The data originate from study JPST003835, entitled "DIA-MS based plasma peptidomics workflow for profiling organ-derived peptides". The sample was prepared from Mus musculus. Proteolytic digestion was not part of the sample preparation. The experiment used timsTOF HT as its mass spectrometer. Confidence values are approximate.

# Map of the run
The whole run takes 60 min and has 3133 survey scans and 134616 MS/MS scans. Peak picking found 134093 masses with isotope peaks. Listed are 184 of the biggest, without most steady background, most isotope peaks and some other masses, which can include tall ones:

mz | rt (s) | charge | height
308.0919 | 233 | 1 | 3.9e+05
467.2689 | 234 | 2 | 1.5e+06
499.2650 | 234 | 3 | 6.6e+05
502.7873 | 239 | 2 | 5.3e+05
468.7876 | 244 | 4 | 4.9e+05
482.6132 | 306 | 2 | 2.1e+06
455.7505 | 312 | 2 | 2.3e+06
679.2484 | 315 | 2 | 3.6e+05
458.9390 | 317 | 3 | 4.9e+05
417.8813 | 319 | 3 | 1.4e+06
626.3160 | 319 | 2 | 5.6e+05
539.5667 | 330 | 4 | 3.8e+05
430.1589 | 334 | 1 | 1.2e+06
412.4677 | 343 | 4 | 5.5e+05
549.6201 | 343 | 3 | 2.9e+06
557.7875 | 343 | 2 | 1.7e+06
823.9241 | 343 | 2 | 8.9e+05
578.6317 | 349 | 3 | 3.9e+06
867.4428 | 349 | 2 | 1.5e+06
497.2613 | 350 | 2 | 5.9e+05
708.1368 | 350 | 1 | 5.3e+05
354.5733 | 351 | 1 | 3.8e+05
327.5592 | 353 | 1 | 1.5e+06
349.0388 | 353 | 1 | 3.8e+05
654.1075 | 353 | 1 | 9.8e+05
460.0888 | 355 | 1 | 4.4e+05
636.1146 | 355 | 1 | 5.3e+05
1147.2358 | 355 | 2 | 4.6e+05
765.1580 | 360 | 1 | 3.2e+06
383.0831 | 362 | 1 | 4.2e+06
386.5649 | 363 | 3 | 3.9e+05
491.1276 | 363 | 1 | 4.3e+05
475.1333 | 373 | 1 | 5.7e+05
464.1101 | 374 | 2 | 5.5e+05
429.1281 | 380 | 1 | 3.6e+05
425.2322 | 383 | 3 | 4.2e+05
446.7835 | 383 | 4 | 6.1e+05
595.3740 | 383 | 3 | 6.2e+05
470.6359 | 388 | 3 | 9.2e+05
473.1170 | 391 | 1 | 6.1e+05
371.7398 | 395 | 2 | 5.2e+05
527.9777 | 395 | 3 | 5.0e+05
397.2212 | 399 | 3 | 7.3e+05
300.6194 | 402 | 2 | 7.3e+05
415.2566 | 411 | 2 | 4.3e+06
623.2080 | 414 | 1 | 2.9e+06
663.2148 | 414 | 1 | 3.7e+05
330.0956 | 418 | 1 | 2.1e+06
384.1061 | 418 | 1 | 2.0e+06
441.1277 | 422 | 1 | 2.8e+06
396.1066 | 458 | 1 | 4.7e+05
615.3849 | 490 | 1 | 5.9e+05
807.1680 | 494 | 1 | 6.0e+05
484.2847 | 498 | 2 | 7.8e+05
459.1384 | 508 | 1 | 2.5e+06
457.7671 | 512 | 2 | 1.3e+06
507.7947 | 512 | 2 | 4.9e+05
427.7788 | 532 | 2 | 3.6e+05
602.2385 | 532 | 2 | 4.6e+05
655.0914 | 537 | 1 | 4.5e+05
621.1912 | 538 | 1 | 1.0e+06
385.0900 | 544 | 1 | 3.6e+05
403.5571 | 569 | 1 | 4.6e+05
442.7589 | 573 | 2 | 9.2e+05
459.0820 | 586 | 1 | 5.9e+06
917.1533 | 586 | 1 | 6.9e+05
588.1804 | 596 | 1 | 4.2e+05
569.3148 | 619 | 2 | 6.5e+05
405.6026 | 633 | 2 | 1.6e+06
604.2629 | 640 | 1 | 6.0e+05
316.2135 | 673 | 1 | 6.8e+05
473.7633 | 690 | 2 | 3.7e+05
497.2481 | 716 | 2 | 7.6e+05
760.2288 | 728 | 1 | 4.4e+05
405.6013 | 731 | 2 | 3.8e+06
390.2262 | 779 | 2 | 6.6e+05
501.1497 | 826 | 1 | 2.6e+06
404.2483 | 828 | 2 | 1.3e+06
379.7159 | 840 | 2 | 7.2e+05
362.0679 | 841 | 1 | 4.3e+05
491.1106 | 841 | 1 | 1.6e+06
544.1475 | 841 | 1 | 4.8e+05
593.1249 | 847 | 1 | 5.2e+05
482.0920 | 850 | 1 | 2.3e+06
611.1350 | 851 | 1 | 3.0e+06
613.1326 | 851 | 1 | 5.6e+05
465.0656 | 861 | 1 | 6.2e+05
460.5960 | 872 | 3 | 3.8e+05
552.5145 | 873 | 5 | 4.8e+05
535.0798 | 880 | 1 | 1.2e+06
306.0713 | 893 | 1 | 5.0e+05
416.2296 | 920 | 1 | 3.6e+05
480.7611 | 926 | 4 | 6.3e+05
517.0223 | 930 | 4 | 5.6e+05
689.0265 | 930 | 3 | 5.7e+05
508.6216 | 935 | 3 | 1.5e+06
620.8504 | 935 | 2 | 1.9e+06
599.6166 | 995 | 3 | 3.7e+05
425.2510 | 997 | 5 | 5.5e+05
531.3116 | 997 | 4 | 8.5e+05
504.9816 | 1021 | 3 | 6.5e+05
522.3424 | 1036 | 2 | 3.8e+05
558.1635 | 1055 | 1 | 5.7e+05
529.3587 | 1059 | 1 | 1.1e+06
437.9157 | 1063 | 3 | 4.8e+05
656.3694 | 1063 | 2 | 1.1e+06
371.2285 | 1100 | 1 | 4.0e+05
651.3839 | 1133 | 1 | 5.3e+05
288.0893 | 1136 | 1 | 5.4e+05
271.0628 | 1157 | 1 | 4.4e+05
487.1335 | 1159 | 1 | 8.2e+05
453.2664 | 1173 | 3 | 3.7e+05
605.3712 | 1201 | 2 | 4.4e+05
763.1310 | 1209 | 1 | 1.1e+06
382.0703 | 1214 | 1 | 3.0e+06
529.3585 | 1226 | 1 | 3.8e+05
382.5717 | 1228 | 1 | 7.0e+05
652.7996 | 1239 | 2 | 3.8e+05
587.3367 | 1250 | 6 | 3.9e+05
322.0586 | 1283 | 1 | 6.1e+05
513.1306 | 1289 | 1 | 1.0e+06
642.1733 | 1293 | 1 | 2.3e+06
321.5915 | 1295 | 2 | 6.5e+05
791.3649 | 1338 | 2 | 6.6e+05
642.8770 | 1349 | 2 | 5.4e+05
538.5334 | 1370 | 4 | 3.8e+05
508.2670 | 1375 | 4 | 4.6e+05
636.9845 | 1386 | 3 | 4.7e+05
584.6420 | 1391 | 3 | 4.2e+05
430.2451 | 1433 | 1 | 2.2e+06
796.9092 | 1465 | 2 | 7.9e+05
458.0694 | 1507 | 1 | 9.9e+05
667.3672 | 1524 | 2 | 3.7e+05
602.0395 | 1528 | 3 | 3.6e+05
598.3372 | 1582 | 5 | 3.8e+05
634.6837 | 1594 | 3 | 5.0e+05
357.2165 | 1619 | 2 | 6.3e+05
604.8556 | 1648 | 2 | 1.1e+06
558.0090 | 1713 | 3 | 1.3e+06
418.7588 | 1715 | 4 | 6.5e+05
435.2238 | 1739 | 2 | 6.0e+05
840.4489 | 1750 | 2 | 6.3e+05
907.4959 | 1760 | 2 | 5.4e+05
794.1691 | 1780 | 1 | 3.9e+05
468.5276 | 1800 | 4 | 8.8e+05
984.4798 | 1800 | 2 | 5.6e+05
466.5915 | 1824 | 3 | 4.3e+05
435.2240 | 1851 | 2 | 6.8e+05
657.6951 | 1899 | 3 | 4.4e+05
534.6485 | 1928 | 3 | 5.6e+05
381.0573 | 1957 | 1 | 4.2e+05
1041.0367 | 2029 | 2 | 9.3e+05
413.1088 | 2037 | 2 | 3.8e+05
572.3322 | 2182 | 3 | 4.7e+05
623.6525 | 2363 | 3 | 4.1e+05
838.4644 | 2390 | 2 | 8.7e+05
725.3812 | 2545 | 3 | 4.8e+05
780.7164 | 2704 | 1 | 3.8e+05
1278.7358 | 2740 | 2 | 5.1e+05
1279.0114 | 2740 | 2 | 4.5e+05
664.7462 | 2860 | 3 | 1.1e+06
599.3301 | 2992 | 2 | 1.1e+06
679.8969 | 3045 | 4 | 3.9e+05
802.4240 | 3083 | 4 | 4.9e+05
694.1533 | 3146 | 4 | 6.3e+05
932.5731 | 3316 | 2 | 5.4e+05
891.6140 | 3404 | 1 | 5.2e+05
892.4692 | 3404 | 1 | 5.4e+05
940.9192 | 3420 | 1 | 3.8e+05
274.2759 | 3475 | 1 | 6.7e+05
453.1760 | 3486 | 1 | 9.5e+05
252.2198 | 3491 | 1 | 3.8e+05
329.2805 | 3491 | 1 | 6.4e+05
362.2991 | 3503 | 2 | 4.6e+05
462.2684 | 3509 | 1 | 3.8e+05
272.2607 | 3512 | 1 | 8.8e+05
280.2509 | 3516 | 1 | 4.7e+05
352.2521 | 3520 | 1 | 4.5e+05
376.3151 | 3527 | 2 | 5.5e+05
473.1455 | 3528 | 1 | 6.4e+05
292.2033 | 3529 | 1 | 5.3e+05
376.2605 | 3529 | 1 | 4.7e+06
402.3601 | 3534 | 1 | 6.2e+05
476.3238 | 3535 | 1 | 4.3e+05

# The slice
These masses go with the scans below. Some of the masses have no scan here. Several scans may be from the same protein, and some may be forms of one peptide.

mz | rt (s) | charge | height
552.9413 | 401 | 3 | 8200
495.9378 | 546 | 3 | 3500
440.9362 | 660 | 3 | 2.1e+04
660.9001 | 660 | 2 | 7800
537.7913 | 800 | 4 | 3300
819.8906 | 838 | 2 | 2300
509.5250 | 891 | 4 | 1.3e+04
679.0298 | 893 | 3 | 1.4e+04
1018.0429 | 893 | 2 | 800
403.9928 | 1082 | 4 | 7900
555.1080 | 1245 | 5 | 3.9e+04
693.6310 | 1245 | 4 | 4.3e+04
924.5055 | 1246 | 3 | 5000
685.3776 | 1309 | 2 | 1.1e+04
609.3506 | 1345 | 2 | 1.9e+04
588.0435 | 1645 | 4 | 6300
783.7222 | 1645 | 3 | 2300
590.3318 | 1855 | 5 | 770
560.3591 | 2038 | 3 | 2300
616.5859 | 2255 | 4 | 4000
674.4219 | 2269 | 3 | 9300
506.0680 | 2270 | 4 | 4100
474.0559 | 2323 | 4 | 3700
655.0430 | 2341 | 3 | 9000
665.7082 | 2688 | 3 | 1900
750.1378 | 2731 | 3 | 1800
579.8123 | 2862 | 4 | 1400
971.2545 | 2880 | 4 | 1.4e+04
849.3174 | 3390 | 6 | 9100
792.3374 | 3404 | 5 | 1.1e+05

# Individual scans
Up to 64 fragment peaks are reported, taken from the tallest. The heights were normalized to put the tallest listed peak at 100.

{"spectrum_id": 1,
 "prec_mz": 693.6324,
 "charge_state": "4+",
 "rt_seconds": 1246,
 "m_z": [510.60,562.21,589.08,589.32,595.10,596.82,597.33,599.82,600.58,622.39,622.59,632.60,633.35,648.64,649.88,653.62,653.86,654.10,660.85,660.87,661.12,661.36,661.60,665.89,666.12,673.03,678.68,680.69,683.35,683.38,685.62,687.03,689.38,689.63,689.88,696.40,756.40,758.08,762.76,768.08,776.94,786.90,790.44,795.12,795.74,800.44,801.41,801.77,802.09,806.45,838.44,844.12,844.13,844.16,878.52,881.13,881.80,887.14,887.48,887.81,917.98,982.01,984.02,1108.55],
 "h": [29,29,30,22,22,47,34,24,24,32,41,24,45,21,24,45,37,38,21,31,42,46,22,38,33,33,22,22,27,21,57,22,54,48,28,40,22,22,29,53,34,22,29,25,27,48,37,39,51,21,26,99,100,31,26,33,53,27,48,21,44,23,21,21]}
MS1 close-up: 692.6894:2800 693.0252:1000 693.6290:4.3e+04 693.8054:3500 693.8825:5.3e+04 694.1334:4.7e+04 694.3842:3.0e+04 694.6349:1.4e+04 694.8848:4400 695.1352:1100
Labelled peaks: y11++ 596.82, y14++ 786.90, y16++ 917.98, y17++ 982.01, y21+++ 801.41, y22+++ 844.12, b6 696.40, b13++ 790.44, b15++ 887.48, b17+++ 673.03, precursor-NH3++++ 689.38, precursor-NH3++++ isotope 689.63, precursor-NH3++++ 2nd isotope 689.88
Ranking:
- IQKTPQIQVYSRHPPENGKPNILN, 0.90

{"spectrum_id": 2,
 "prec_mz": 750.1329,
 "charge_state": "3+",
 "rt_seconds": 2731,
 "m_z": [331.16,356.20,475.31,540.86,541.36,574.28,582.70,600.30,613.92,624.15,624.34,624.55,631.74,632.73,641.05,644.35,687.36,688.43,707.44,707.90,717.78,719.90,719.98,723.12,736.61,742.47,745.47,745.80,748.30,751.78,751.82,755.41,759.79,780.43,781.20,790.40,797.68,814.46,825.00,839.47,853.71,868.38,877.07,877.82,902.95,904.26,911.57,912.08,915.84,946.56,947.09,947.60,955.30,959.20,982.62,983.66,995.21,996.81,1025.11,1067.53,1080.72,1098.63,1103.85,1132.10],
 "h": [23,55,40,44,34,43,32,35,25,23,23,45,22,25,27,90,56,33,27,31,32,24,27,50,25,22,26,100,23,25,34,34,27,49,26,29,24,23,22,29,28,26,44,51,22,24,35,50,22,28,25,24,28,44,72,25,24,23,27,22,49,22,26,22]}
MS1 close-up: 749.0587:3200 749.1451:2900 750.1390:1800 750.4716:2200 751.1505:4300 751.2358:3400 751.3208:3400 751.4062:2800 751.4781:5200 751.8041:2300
Labelled peaks: y8 983.66, y9 1080.72, y9++ 540.86, y17++ 911.57, y19++ 982.62, b5 356.20, y17++ isotope 912.08
Ranking:
- AGGVAAAISKTAVAPIERVKLLL, 0.60

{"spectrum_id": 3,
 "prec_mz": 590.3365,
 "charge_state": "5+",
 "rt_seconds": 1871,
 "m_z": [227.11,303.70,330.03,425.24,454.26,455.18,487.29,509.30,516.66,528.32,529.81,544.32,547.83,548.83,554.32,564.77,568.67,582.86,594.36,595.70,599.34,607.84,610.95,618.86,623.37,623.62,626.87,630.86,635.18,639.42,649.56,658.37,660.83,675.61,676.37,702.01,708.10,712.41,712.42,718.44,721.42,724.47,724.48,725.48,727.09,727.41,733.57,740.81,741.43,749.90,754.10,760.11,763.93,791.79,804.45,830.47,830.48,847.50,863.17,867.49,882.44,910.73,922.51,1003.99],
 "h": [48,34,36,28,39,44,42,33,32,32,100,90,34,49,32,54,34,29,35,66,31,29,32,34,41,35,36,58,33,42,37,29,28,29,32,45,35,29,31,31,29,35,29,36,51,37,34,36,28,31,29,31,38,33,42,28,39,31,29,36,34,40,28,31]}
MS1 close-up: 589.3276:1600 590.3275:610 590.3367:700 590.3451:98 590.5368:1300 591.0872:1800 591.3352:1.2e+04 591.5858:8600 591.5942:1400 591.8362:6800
Labelled peaks: y9++ 548.83, y14++ 867.49, b5++ 303.70, b10++ 607.84, b13+++ 509.30, y4-NH3 487.29, y15-H2O++ 922.51, b10-NH3++ 599.34
Ranking:
- ARHLKLFGYQPTIYYPKRPNKPLF, 0.60

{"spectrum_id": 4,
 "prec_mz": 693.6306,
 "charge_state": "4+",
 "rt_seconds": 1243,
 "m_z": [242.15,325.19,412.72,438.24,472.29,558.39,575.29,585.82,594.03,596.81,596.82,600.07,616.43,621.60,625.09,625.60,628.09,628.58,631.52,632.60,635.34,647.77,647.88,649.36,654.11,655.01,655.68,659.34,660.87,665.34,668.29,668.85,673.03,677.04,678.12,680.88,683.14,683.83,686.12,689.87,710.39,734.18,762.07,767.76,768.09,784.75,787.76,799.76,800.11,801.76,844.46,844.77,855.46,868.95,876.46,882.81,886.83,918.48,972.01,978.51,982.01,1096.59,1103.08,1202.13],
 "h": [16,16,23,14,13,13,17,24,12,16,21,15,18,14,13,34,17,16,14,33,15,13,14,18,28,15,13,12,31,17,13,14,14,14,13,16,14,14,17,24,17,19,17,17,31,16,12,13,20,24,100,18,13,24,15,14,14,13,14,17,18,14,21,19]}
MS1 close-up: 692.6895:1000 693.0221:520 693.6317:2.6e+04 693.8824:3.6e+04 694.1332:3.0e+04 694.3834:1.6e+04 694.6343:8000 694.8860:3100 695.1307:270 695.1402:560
Same precursor as scan 1 and at about the same time. Recurring here: that scan's b17+++, y11++ and y17++.
Labelled peaks: y11++ 596.82, y12++ 665.34, y17++ 982.01, y17+++ 655.01, b2 242.15, b17+++ 673.03, b11-NH3++ 635.34
Ranking:
- IQKTPQIQVYSRHPPENGKPNILN, 0.90

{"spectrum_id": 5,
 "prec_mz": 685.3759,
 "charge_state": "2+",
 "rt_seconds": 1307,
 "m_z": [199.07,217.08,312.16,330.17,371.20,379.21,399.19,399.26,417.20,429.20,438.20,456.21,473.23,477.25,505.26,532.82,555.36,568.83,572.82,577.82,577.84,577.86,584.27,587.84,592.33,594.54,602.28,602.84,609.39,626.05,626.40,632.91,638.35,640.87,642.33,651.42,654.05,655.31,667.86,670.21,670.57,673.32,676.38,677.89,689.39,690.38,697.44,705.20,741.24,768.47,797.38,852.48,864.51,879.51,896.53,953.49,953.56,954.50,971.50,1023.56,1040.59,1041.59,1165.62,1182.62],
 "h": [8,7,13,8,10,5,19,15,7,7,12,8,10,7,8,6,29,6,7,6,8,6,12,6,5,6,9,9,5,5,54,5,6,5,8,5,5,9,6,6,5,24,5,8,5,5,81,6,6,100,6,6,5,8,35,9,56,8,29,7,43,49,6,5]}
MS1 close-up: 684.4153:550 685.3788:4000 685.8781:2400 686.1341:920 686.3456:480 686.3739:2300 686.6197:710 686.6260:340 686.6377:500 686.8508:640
Labelled peaks: y4 399.26, y5 555.36, y6 626.40, y7 697.44, y8 768.47, y9 896.53, y10 953.56, y11 1040.59, b2 217.08, b3 330.17, b4 417.20, b6 602.28, b7 673.32, b10 971.50, y9-NH3 879.51, y11-NH3 1023.56, y12-NH3++ 568.83, b2-H2O 199.07, b3-H2O 312.16, b4-H2O 399.19, b5-H2O 456.21, b6-H2O 584.27, b7-H2O 655.31, b9-H2O 797.38, b10-H2O 953.49, b10-H2O++ 477.25, precursor-H2O++ 676.38, y11 isotope 1041.59
Ranking:
- ESLSGQAAARPLVA, 0.99

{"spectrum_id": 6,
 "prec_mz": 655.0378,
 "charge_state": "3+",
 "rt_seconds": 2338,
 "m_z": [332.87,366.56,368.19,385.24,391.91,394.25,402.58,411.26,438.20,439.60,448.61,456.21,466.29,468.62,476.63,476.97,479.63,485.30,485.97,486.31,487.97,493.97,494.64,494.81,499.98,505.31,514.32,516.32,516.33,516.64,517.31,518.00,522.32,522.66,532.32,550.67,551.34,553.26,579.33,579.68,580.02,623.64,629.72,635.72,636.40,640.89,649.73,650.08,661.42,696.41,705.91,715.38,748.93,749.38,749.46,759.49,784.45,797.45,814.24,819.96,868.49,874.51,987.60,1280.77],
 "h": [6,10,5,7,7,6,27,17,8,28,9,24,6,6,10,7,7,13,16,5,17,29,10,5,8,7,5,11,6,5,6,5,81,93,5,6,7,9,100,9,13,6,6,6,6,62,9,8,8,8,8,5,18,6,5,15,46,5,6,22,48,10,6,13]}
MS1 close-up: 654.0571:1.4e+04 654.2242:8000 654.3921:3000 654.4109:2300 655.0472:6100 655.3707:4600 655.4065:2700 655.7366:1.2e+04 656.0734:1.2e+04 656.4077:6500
Labelled peaks: y4 532.32, y6 759.49, y7 874.51, y8 987.60, y11 1280.77, y11++ 640.89, y13++ 748.93, y14++ 784.45, y15++ 819.96, y16++ 868.49, y16+++ 579.33, y8-H2O++ 485.30, y12-H2O++ 696.41, internal-PAASE 456.21
Ranking:
- GAVPAASEPPVLDVKRPFL, 0.99

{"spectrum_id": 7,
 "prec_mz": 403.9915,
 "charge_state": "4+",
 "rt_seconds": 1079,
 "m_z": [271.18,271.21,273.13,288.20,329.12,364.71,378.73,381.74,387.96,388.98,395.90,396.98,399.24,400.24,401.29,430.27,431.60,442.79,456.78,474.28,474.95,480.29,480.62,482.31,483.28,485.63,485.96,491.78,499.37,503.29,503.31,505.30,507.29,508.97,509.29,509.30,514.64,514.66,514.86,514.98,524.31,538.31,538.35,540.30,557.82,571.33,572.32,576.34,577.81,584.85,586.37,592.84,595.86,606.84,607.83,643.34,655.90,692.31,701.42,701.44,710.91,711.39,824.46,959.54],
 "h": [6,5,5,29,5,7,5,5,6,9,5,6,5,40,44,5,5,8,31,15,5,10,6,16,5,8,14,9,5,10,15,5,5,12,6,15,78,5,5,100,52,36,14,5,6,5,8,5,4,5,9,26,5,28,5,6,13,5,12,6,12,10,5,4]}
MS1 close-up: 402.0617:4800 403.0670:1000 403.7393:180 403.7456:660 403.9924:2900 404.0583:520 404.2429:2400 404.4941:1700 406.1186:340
Labelled peaks: y2 288.20, y3 401.29, y4 538.35, y5 701.42, y11+++ 485.63, y12+++ 514.64, b6 643.34, b7++ 400.24, b8++ 456.78, b9++ 538.31, b10++ 606.84, b12+++ 480.29, y2-NH3 271.18, y6-NH3++ 399.24, b12-H2O++ 710.91, b12-NH3++ 711.39, y11+++ isotope 485.96, y12+++ isotope 514.98
Ranking:
- ASQRSIRIYHLLR, 0.99

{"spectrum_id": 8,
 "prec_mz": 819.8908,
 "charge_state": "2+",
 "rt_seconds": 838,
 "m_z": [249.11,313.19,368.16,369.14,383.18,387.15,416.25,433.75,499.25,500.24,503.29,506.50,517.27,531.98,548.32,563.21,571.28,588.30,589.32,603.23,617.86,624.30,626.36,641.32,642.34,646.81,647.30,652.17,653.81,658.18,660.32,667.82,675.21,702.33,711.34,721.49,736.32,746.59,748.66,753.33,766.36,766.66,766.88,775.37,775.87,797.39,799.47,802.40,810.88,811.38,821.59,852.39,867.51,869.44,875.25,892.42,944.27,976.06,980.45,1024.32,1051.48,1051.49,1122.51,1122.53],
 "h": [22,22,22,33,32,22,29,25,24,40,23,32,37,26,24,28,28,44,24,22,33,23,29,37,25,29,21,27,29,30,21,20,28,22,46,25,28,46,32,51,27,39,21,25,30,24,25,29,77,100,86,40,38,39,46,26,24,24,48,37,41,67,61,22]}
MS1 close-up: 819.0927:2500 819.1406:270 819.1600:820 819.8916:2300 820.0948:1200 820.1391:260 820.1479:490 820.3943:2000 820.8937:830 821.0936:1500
Labelled peaks: y7 753.33, y8 852.39, y9 980.45, y10 1051.48, y11 1122.51, b5 517.27, b6 588.30, b13++ 646.81, b15++ 775.37, y13-NH3++ 660.32, b4-NH3 387.15, b5-H2O 499.25, b5-NH3 500.24, b6-NH3 571.28, b7-H2O 641.32, b9-NH3 869.44, b14-NH3++ 702.33, b15-H2O++ 766.36, precursor-H2O++ 810.88, precursor-NH3++ 811.38, b15++ isotope 775.87
Ranking:
- QSSTIAAQVHDGPQEA, 0.90

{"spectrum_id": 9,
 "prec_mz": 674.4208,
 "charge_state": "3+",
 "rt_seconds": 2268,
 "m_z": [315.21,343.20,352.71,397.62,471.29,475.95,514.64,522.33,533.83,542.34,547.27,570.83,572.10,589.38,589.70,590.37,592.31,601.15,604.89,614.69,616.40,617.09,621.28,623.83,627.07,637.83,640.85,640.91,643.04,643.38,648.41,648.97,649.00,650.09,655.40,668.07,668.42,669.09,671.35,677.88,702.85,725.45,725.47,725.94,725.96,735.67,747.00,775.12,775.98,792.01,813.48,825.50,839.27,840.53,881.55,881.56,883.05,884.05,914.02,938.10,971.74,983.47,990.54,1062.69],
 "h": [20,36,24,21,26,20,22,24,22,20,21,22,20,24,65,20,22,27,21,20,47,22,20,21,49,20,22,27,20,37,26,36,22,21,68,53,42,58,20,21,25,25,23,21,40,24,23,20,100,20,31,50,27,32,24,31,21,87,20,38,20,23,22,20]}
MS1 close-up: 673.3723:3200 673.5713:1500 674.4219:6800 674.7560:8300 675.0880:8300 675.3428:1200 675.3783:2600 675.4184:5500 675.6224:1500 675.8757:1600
Labelled peaks: y10++ 604.89, y13++ 725.47, y14++ 775.98, y17+++ 627.07, b4 343.20, b5 471.29, b7 643.38, b9 813.48, b17++ 881.55, b18++ 938.10, precursor-H2O+++ 668.42
Ranking:
- AAISKTAVAPIERVKLLLQ, 0.90

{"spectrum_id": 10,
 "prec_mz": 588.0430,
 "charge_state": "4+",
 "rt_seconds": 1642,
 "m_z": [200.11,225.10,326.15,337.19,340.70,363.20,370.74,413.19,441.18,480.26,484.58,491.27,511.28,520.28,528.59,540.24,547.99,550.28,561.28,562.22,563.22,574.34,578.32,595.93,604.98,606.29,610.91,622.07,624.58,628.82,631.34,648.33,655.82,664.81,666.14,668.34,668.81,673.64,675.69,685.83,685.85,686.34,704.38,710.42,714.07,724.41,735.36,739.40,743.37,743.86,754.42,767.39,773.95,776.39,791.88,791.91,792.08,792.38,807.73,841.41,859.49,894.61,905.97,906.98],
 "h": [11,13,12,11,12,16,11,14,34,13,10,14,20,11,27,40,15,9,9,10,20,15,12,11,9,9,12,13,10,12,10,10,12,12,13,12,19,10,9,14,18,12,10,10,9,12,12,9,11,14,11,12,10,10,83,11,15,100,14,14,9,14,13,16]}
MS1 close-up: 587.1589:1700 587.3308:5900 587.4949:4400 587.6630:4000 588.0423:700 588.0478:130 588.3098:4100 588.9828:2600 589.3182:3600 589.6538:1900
Labelled peaks: y8++ 511.28, y11++ 685.83, y13++ 791.88, y14++ 841.41, y14+++ 561.28, b3 326.15, b4 441.18, b5 540.24, b6 668.34, b7 767.39, b12++ 664.81, y13++ isotope 792.38
Ranking:
- SHTDVKVPDFSDYRRAEVLD, 0.90

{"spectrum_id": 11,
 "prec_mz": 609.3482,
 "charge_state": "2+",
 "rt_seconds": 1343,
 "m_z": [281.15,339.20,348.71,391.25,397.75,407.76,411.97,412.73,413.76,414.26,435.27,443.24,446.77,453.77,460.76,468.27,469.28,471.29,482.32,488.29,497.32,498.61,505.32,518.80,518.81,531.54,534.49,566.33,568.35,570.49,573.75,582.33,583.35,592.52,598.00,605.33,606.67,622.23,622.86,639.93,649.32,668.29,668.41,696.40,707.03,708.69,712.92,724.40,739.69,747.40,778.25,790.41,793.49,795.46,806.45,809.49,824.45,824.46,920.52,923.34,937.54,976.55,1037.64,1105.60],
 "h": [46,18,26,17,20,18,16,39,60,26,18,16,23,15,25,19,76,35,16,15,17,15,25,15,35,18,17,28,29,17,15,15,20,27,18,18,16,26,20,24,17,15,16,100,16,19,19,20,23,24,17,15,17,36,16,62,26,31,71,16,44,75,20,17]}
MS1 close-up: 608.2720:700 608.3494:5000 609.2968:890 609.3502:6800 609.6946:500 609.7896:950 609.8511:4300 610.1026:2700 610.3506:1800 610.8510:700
Labelled peaks: y2 281.15, y6 747.40, y8 976.55, b4 471.29, b5 568.35, b6 696.40, b6++ 348.71, b7 809.49, b8 937.54, b8++ 469.28, b9++ 518.81, b8-NH3 920.52, b8-NH3++ 460.76, a6 668.41, internal-PQI 339.20, internal-PQIQV 566.33
Ranking:
- IQKTPQIQVY, 0.99

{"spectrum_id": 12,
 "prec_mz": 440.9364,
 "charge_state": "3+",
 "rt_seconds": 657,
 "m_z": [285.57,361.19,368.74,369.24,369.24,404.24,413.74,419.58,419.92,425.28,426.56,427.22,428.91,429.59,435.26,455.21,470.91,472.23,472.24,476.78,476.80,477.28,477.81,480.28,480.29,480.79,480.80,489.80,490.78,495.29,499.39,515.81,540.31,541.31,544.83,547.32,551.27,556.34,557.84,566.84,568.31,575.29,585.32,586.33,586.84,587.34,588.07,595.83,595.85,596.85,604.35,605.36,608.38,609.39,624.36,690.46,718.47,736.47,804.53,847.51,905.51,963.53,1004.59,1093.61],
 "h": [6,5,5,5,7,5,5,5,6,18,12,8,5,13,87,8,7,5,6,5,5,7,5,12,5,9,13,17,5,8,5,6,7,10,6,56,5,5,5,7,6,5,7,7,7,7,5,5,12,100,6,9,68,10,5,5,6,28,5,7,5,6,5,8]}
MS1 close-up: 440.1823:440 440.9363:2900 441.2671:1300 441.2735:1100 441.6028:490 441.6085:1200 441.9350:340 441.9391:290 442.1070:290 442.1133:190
Labelled peaks: y4 480.28, y5 608.38, y6 736.47, y6++ 368.74, y7++ 425.28, y8++ 489.80, y9 1093.61, y9++ 547.32, y10++ 596.85, b4 472.24, b5 585.32, b9++ 566.84, y8-H2O++ 480.79, b4-NH3 455.21, b8-NH3++ 476.80, b9-H2O++ 557.84, b10-NH3++ 586.84, precursor-NH3+++ 435.26, internal-KKYG 477.28
Ranking:
- KVDELKKKYGI, 0.90

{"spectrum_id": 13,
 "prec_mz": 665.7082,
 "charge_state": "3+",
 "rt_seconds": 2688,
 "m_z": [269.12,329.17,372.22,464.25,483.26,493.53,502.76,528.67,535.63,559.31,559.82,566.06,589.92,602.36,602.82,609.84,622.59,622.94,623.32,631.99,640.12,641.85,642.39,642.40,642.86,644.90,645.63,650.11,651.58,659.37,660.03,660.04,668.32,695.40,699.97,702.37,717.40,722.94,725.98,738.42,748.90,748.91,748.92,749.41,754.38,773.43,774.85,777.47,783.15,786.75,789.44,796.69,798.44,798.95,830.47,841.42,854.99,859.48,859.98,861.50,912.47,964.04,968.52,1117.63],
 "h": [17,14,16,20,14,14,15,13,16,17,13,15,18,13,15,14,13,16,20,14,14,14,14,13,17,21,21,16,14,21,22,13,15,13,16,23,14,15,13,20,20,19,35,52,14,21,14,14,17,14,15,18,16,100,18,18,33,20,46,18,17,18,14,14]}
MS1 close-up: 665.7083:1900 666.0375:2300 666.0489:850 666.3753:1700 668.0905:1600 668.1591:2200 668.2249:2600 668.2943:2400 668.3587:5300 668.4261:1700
Labelled peaks: y5 642.40, y11++ 641.85, y13++ 748.91, y14++ 798.44, y15++ 854.99, y14-H2O++ 789.44, b3-H2O 269.12, b7-H2O 695.40, precursor-NH3+++ 660.03
Ranking:
- ATNLVTLPNSRGEHLLLF, 0.90

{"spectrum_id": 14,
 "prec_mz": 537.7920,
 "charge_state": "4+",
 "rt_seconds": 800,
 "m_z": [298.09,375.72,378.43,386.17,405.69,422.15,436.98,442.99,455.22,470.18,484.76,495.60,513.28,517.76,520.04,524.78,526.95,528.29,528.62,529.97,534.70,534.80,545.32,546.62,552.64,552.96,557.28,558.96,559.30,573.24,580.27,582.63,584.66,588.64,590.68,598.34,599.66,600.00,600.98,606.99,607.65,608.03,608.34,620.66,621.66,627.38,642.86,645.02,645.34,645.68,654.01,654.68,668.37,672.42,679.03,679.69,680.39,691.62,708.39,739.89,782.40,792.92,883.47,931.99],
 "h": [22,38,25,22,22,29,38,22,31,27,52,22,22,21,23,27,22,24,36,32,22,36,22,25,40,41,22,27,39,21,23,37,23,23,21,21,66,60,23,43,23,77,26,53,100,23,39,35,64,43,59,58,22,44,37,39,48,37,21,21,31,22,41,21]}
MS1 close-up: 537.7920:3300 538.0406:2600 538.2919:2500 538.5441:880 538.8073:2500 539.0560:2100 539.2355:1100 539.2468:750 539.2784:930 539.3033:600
Labelled peaks: y9++ 557.28, y15++ 883.47, y16++ 931.99, y16+++ 621.66, y17+++ 645.34, y18+++ 679.03, b16+++ 599.66, b17+++ 654.01
Ranking:
- LTAPKKSATHFTGRYHYLG, 0.90

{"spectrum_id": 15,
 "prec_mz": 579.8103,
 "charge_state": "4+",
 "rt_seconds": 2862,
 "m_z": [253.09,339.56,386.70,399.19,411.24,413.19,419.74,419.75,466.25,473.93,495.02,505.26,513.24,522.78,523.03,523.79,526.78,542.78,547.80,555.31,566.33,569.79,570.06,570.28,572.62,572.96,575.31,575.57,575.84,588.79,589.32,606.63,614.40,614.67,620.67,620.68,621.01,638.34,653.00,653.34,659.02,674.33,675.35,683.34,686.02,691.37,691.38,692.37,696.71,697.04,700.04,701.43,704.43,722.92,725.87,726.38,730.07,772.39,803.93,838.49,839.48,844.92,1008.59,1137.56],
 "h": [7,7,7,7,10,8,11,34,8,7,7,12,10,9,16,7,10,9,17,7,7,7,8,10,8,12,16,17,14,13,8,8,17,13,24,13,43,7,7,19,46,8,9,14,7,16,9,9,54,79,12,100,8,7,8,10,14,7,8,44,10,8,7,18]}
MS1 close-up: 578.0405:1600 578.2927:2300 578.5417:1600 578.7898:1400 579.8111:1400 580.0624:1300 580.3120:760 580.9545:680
Labelled peaks: y5 614.40, y6 701.43, y7 838.49, y7++ 419.75, y9 1008.59, y11++ 575.84, y17+++ 620.67, y18+++ 659.02, y19+++ 696.71, y19++++ 522.78, b13++ 683.34, y14-NH3++ 725.87, y15-NH3++ 803.93, b6-H2O 675.35, b13-H2O++ 674.33, precursor-H2O++++ 575.31, internal-DH 253.09, y19++++ isotope 523.03, y17+++ isotope 621.01, y19+++ isotope 697.04
Ranking:
- (+42.01)-SVIDHVRDMAAAGLHSNVRLL, 0.90

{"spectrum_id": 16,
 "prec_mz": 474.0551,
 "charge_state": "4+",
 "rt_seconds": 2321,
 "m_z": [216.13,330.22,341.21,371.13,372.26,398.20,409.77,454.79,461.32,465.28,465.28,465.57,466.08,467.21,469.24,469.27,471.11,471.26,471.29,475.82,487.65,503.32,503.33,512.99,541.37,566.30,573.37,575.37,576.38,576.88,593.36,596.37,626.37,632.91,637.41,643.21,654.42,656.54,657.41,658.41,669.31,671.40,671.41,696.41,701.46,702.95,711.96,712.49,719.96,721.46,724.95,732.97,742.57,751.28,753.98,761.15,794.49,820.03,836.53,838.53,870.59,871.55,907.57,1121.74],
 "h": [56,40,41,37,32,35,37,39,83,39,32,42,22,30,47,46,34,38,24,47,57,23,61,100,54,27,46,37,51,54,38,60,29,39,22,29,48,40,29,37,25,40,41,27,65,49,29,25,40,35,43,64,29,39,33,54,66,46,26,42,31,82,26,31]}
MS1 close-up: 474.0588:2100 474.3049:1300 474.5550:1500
Labelled peaks: y7 870.59, y10++ 576.38, y13++ 711.96, b5 471.29, y13-H2O++ 702.95, b11-H2O++ 503.32, y10++ isotope 576.88
Ranking:
- AAISKTAVAPIERVKLLL, 0.60

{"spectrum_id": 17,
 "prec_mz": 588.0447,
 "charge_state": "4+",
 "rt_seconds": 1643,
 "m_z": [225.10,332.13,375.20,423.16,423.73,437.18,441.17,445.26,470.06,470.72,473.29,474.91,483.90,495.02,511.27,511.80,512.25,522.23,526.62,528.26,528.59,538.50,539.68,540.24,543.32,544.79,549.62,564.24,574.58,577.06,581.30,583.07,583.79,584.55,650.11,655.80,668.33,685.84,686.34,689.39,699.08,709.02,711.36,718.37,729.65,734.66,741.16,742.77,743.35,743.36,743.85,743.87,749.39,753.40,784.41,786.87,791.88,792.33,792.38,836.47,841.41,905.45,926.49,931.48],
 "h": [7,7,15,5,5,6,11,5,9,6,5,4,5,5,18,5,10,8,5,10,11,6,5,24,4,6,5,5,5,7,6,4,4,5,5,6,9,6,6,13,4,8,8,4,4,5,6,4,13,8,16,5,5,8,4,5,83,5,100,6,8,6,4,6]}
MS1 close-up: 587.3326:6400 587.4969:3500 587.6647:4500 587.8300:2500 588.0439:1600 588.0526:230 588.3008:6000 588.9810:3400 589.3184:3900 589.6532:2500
The same precursor as scan 10 and at about the same time. Recurring here: that scan's b4, b5, b6, y8++, y11++, y13++ and y14++.
Labelled peaks: y8++ 511.27, y11++ 685.84, y12++ 743.35, y13++ 791.88, y13+++ 528.26, y14++ 841.41, y15++ 905.45, y18+++ 709.02, b2 225.10, b4 441.17, b5 540.24, b6 668.33, b4-H2O 423.16, b5-H2O 522.23, b7-H2O 749.39, b7-H2O++ 375.20, b8-H2O++ 423.73, b12-H2O++ 655.80, a5 512.25, precursor-NH3++++ 583.79, y13+++ isotope 528.59, y12++ isotope 743.85, y13++ isotope 792.38
Ranking:
- SHTDVKVPDFSDYRRAEVLD, 0.90

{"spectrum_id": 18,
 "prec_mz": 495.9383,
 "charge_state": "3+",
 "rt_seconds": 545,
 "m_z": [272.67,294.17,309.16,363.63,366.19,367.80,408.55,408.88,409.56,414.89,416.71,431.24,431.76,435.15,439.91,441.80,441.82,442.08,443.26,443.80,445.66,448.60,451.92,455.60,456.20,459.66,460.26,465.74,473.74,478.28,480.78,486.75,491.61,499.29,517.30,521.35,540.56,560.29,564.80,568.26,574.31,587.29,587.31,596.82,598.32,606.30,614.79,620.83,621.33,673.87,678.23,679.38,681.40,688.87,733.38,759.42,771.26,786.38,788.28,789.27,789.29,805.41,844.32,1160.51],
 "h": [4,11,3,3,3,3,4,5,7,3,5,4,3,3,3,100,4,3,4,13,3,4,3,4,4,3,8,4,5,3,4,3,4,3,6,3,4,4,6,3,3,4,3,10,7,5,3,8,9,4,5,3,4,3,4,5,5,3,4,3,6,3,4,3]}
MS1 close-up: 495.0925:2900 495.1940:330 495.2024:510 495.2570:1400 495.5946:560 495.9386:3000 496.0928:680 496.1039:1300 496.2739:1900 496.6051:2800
Labelled peaks: y11++ 596.82, b2 294.17, b5++ 309.16, b6++ 366.19, b11++ 620.83, y6-NH3 681.40, b11++ isotope 621.33
Ranking:
- RHPPENGKPNILN, 0.90

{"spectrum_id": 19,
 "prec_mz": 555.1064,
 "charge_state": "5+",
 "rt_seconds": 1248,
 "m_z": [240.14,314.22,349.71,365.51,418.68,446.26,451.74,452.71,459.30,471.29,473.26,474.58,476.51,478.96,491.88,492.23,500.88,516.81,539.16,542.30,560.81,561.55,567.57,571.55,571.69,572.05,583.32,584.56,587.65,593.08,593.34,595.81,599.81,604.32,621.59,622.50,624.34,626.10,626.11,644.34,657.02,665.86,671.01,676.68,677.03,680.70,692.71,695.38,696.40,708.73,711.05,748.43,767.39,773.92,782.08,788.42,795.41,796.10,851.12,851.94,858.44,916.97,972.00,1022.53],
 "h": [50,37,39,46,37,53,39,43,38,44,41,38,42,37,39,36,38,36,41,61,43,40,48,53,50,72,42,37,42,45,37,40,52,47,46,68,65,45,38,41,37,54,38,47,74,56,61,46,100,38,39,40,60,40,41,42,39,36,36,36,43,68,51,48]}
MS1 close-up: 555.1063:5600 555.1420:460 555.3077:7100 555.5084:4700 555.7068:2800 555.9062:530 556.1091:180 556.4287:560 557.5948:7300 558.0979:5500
Labelled peaks: y6++ 349.71, y18+++ 692.71, b4 471.29, b6 696.40
Ranking:
- IQKTPQIQVYSRHPPENGKPNILN, 0.45
- LAGKLSTDDLNSLIAHAHRRIDQLN, 0.15
Different peptides fit this precursor.

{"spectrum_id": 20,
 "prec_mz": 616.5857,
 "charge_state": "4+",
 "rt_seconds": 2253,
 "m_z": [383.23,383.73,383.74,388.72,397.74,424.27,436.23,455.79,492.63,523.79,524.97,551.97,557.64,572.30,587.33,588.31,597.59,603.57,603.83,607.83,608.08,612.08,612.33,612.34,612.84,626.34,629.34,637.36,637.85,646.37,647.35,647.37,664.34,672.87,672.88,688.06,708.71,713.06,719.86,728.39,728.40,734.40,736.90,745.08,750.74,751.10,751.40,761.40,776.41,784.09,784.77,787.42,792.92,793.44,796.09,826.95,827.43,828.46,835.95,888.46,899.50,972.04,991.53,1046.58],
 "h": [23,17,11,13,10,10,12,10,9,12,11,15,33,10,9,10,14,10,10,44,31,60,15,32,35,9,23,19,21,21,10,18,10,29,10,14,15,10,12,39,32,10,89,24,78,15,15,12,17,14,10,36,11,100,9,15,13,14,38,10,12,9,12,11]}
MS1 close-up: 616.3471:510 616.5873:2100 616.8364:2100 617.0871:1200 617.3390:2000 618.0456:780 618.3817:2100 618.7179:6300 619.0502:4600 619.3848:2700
Labelled peaks: y6 828.46, y7 899.50, y8 1046.58, y8++ 523.79, y10++ 637.36, y11++ 672.87, y12++ 736.90, y13++ 787.42, y14++ 835.95, y14+++ 557.64, y17+++ 713.06, y18+++ 750.74, b5 646.37, b6 793.44, b8 991.53, y9-NH3++ 572.30, y12-NH3++ 728.39, y14-H2O++ 826.95, y14-NH3++ 827.43, b5-NH3 629.34, b6-NH3 776.41, precursor-H2O++++ 612.08, precursor-NH3++++ 612.33, y10++ isotope 637.85
Ranking:
- NVIRYFPTQALNFAFKDKYK, 0.99

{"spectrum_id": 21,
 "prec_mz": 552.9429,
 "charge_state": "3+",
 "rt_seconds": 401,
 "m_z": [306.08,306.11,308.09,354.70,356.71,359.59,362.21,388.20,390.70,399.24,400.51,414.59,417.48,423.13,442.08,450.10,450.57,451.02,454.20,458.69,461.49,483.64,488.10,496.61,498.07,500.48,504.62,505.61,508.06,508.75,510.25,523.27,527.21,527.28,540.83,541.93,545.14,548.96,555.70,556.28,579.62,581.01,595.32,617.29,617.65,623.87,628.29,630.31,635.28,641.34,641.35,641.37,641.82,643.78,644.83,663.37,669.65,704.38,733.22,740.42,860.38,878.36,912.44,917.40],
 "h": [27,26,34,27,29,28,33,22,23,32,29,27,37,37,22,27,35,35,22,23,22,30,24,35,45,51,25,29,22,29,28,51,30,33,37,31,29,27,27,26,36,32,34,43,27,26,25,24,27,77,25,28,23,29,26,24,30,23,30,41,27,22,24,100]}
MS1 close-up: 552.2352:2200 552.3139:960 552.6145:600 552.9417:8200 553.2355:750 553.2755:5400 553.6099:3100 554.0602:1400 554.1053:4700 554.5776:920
Labelled peaks: y5 617.29, y7 860.38, y8 917.40, y9++ 508.75, b3 399.24, b5 641.34, b6 740.42, b8 912.44, b10++ 556.28, b7-NH3++ 390.70
Ranking:
- REIQNVGDQAQENR, 0.99

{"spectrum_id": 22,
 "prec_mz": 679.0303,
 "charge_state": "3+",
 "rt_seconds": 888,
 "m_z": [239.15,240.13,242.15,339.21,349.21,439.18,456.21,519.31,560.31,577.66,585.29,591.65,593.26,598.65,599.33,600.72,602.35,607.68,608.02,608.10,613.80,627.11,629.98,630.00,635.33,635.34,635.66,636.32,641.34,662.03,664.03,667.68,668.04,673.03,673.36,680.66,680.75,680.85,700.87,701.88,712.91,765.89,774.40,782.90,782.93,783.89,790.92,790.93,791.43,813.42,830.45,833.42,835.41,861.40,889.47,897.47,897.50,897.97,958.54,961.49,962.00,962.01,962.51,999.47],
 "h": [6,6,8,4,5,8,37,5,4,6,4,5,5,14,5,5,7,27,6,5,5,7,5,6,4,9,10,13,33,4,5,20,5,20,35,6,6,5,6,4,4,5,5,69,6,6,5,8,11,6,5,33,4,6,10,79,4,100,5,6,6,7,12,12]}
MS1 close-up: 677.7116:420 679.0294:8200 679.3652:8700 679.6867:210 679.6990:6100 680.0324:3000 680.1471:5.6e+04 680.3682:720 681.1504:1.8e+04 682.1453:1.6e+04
Labelled peaks: y4 456.21, y5 593.26, y8 999.47, y10++ 613.80, y13++ 782.90, y14++ 833.42, y15++ 897.47, y15+++ 598.65, y16++ 961.49, y16+++ 641.34, b2 242.15, y4-NH3 439.18, b11-NH3++ 635.34, b12-H2O++ 712.91, b14-NH3++ 830.45, precursor-H2O+++ 673.03, precursor-NH3+++ 673.36, y15++ isotope 897.97
Ranking:
- IQKTPQIQVYSRHPPEN, 0.98

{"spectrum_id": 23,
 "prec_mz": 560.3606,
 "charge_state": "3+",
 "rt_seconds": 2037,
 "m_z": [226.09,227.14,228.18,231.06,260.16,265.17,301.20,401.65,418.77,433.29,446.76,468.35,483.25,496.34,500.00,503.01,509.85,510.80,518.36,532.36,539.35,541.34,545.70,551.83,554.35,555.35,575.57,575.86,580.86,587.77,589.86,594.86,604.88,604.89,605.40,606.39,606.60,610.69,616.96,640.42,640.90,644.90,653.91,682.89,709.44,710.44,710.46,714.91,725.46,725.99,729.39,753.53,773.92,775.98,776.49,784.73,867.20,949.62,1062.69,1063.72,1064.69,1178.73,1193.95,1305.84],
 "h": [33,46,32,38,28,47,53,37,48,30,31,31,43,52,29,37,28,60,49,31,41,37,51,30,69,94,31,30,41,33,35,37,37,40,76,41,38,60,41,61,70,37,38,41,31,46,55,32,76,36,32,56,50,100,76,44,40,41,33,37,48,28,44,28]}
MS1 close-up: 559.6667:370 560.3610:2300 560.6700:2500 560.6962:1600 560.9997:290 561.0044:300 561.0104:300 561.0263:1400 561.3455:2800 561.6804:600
Compared with scan 9, this peptide measures about 342.18 Da lighter. The peaks in common include that scan's y10++, y13++ and y14++. Moved by the same mass, divided by the ion's charge: that scan's b17++ to 710.46 (b13++ here).
Labelled peaks: y2 260.16, y10++ 604.89, y11++ 640.42, y13++ 725.46, y14++ 775.98, b12++ 653.91, b13++ 710.46, b5-H2O++ 227.14, b12-H2O++ 644.90, precursor-H2O+++ 554.35
Ranking:
- KTAVAPIERVKLLLQ, 0.90

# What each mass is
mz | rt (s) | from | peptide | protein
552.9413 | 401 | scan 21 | REIQNVGDQAQENR | Pigr
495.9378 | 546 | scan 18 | RHPPENGKPNILN | B2m
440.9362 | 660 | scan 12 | KVDELKKKYGI | Dbi
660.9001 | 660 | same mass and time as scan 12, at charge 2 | KVDELKKKYGI | Dbi
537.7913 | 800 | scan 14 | LTAPKKSATHFTGRYHYLG | Naxe
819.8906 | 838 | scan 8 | QSSTIAAQVHDGPQEA | Pigr
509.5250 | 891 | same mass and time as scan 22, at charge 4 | IQKTPQIQVYSRHPPEN | B2m
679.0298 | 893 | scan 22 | IQKTPQIQVYSRHPPEN | B2m
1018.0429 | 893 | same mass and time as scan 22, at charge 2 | IQKTPQIQVYSRHPPEN | B2m
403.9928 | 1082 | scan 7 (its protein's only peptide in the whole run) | ASQRSIRIYHLLR | Bop1 (rests on one peptide)
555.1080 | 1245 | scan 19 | IQKTPQIQVYSRHPPENGKPNILN (only a guess) | B2m, if the peptide is right
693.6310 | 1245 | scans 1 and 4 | IQKTPQIQVYSRHPPENGKPNILN | B2m
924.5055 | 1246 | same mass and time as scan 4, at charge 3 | IQKTPQIQVYSRHPPENGKPNILN | B2m
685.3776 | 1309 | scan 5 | ESLSGQAAARPLVA | Uqcrfs1
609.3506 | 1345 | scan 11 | IQKTPQIQVY | B2m
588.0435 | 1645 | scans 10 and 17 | SHTDVKVPDFSDYRRAEVLD | Uqcrfs1
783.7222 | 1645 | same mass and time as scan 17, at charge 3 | SHTDVKVPDFSDYRRAEVLD | Uqcrfs1
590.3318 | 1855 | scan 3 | ARHLKLFGYQPTIYYPKRPNKPLF (uncertain) | Naxe, if the peptide is right
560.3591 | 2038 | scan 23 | KTAVAPIERVKLLLQ | Slc25a5 (or a close relative)
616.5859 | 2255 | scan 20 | NVIRYFPTQALNFAFKDKYK | Slc25a5 (or a close relative)
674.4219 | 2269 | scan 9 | AAISKTAVAPIERVKLLLQ | Slc25a5
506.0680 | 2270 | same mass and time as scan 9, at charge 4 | AAISKTAVAPIERVKLLLQ | Slc25a5
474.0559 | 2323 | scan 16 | AAISKTAVAPIERVKLLL (uncertain) | Slc25a5, if the peptide is right
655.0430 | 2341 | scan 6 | GAVPAASEPPVLDVKRPFL | Uqcrfs1
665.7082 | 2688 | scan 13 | ATNLVTLPNSRGEHLLLF | Ubr5
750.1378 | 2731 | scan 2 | AGGVAAAISKTAVAPIERVKLLL (uncertain) | Slc25a5, if the peptide is right
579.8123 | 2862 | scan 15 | (+42.01)-SVIDHVRDMAAAGLHSNVRLL | Anapc7
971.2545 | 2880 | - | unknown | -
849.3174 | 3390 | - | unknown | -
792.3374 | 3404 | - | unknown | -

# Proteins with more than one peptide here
- Scans 1, 4, 11, 18 and 22: 4 peptides of Beta-2-microglobulin (B2m, P01887). These scans cover residues 21-44 of its 119 residues. Scan 19 may belong here too.
- Scans 5, 6, 10 and 17: 3 peptides of Cytochrome b-c1 complex subunit Rieske, mitochondrial (Uqcrfs1, Q9CR68). These scans cover residues 32-50, 53-66 and 79-98 of its 274 residues.
- Scans 8 and 21: 2 peptides of Polymeric immunoglobulin receptor (Pigr, O70570). These scans cover residues 614-627 and 756-771 of its 771 residues.
- Scans 9, 20 and 23: 3 peptides of ADP/ATP translocase 2 (Slc25a5, P51881). These scans cover residues 19-37 and 77-96 of its 298 residues. 2 of the peptides could also come from a close relative. Scans 2 and 16 may belong here too.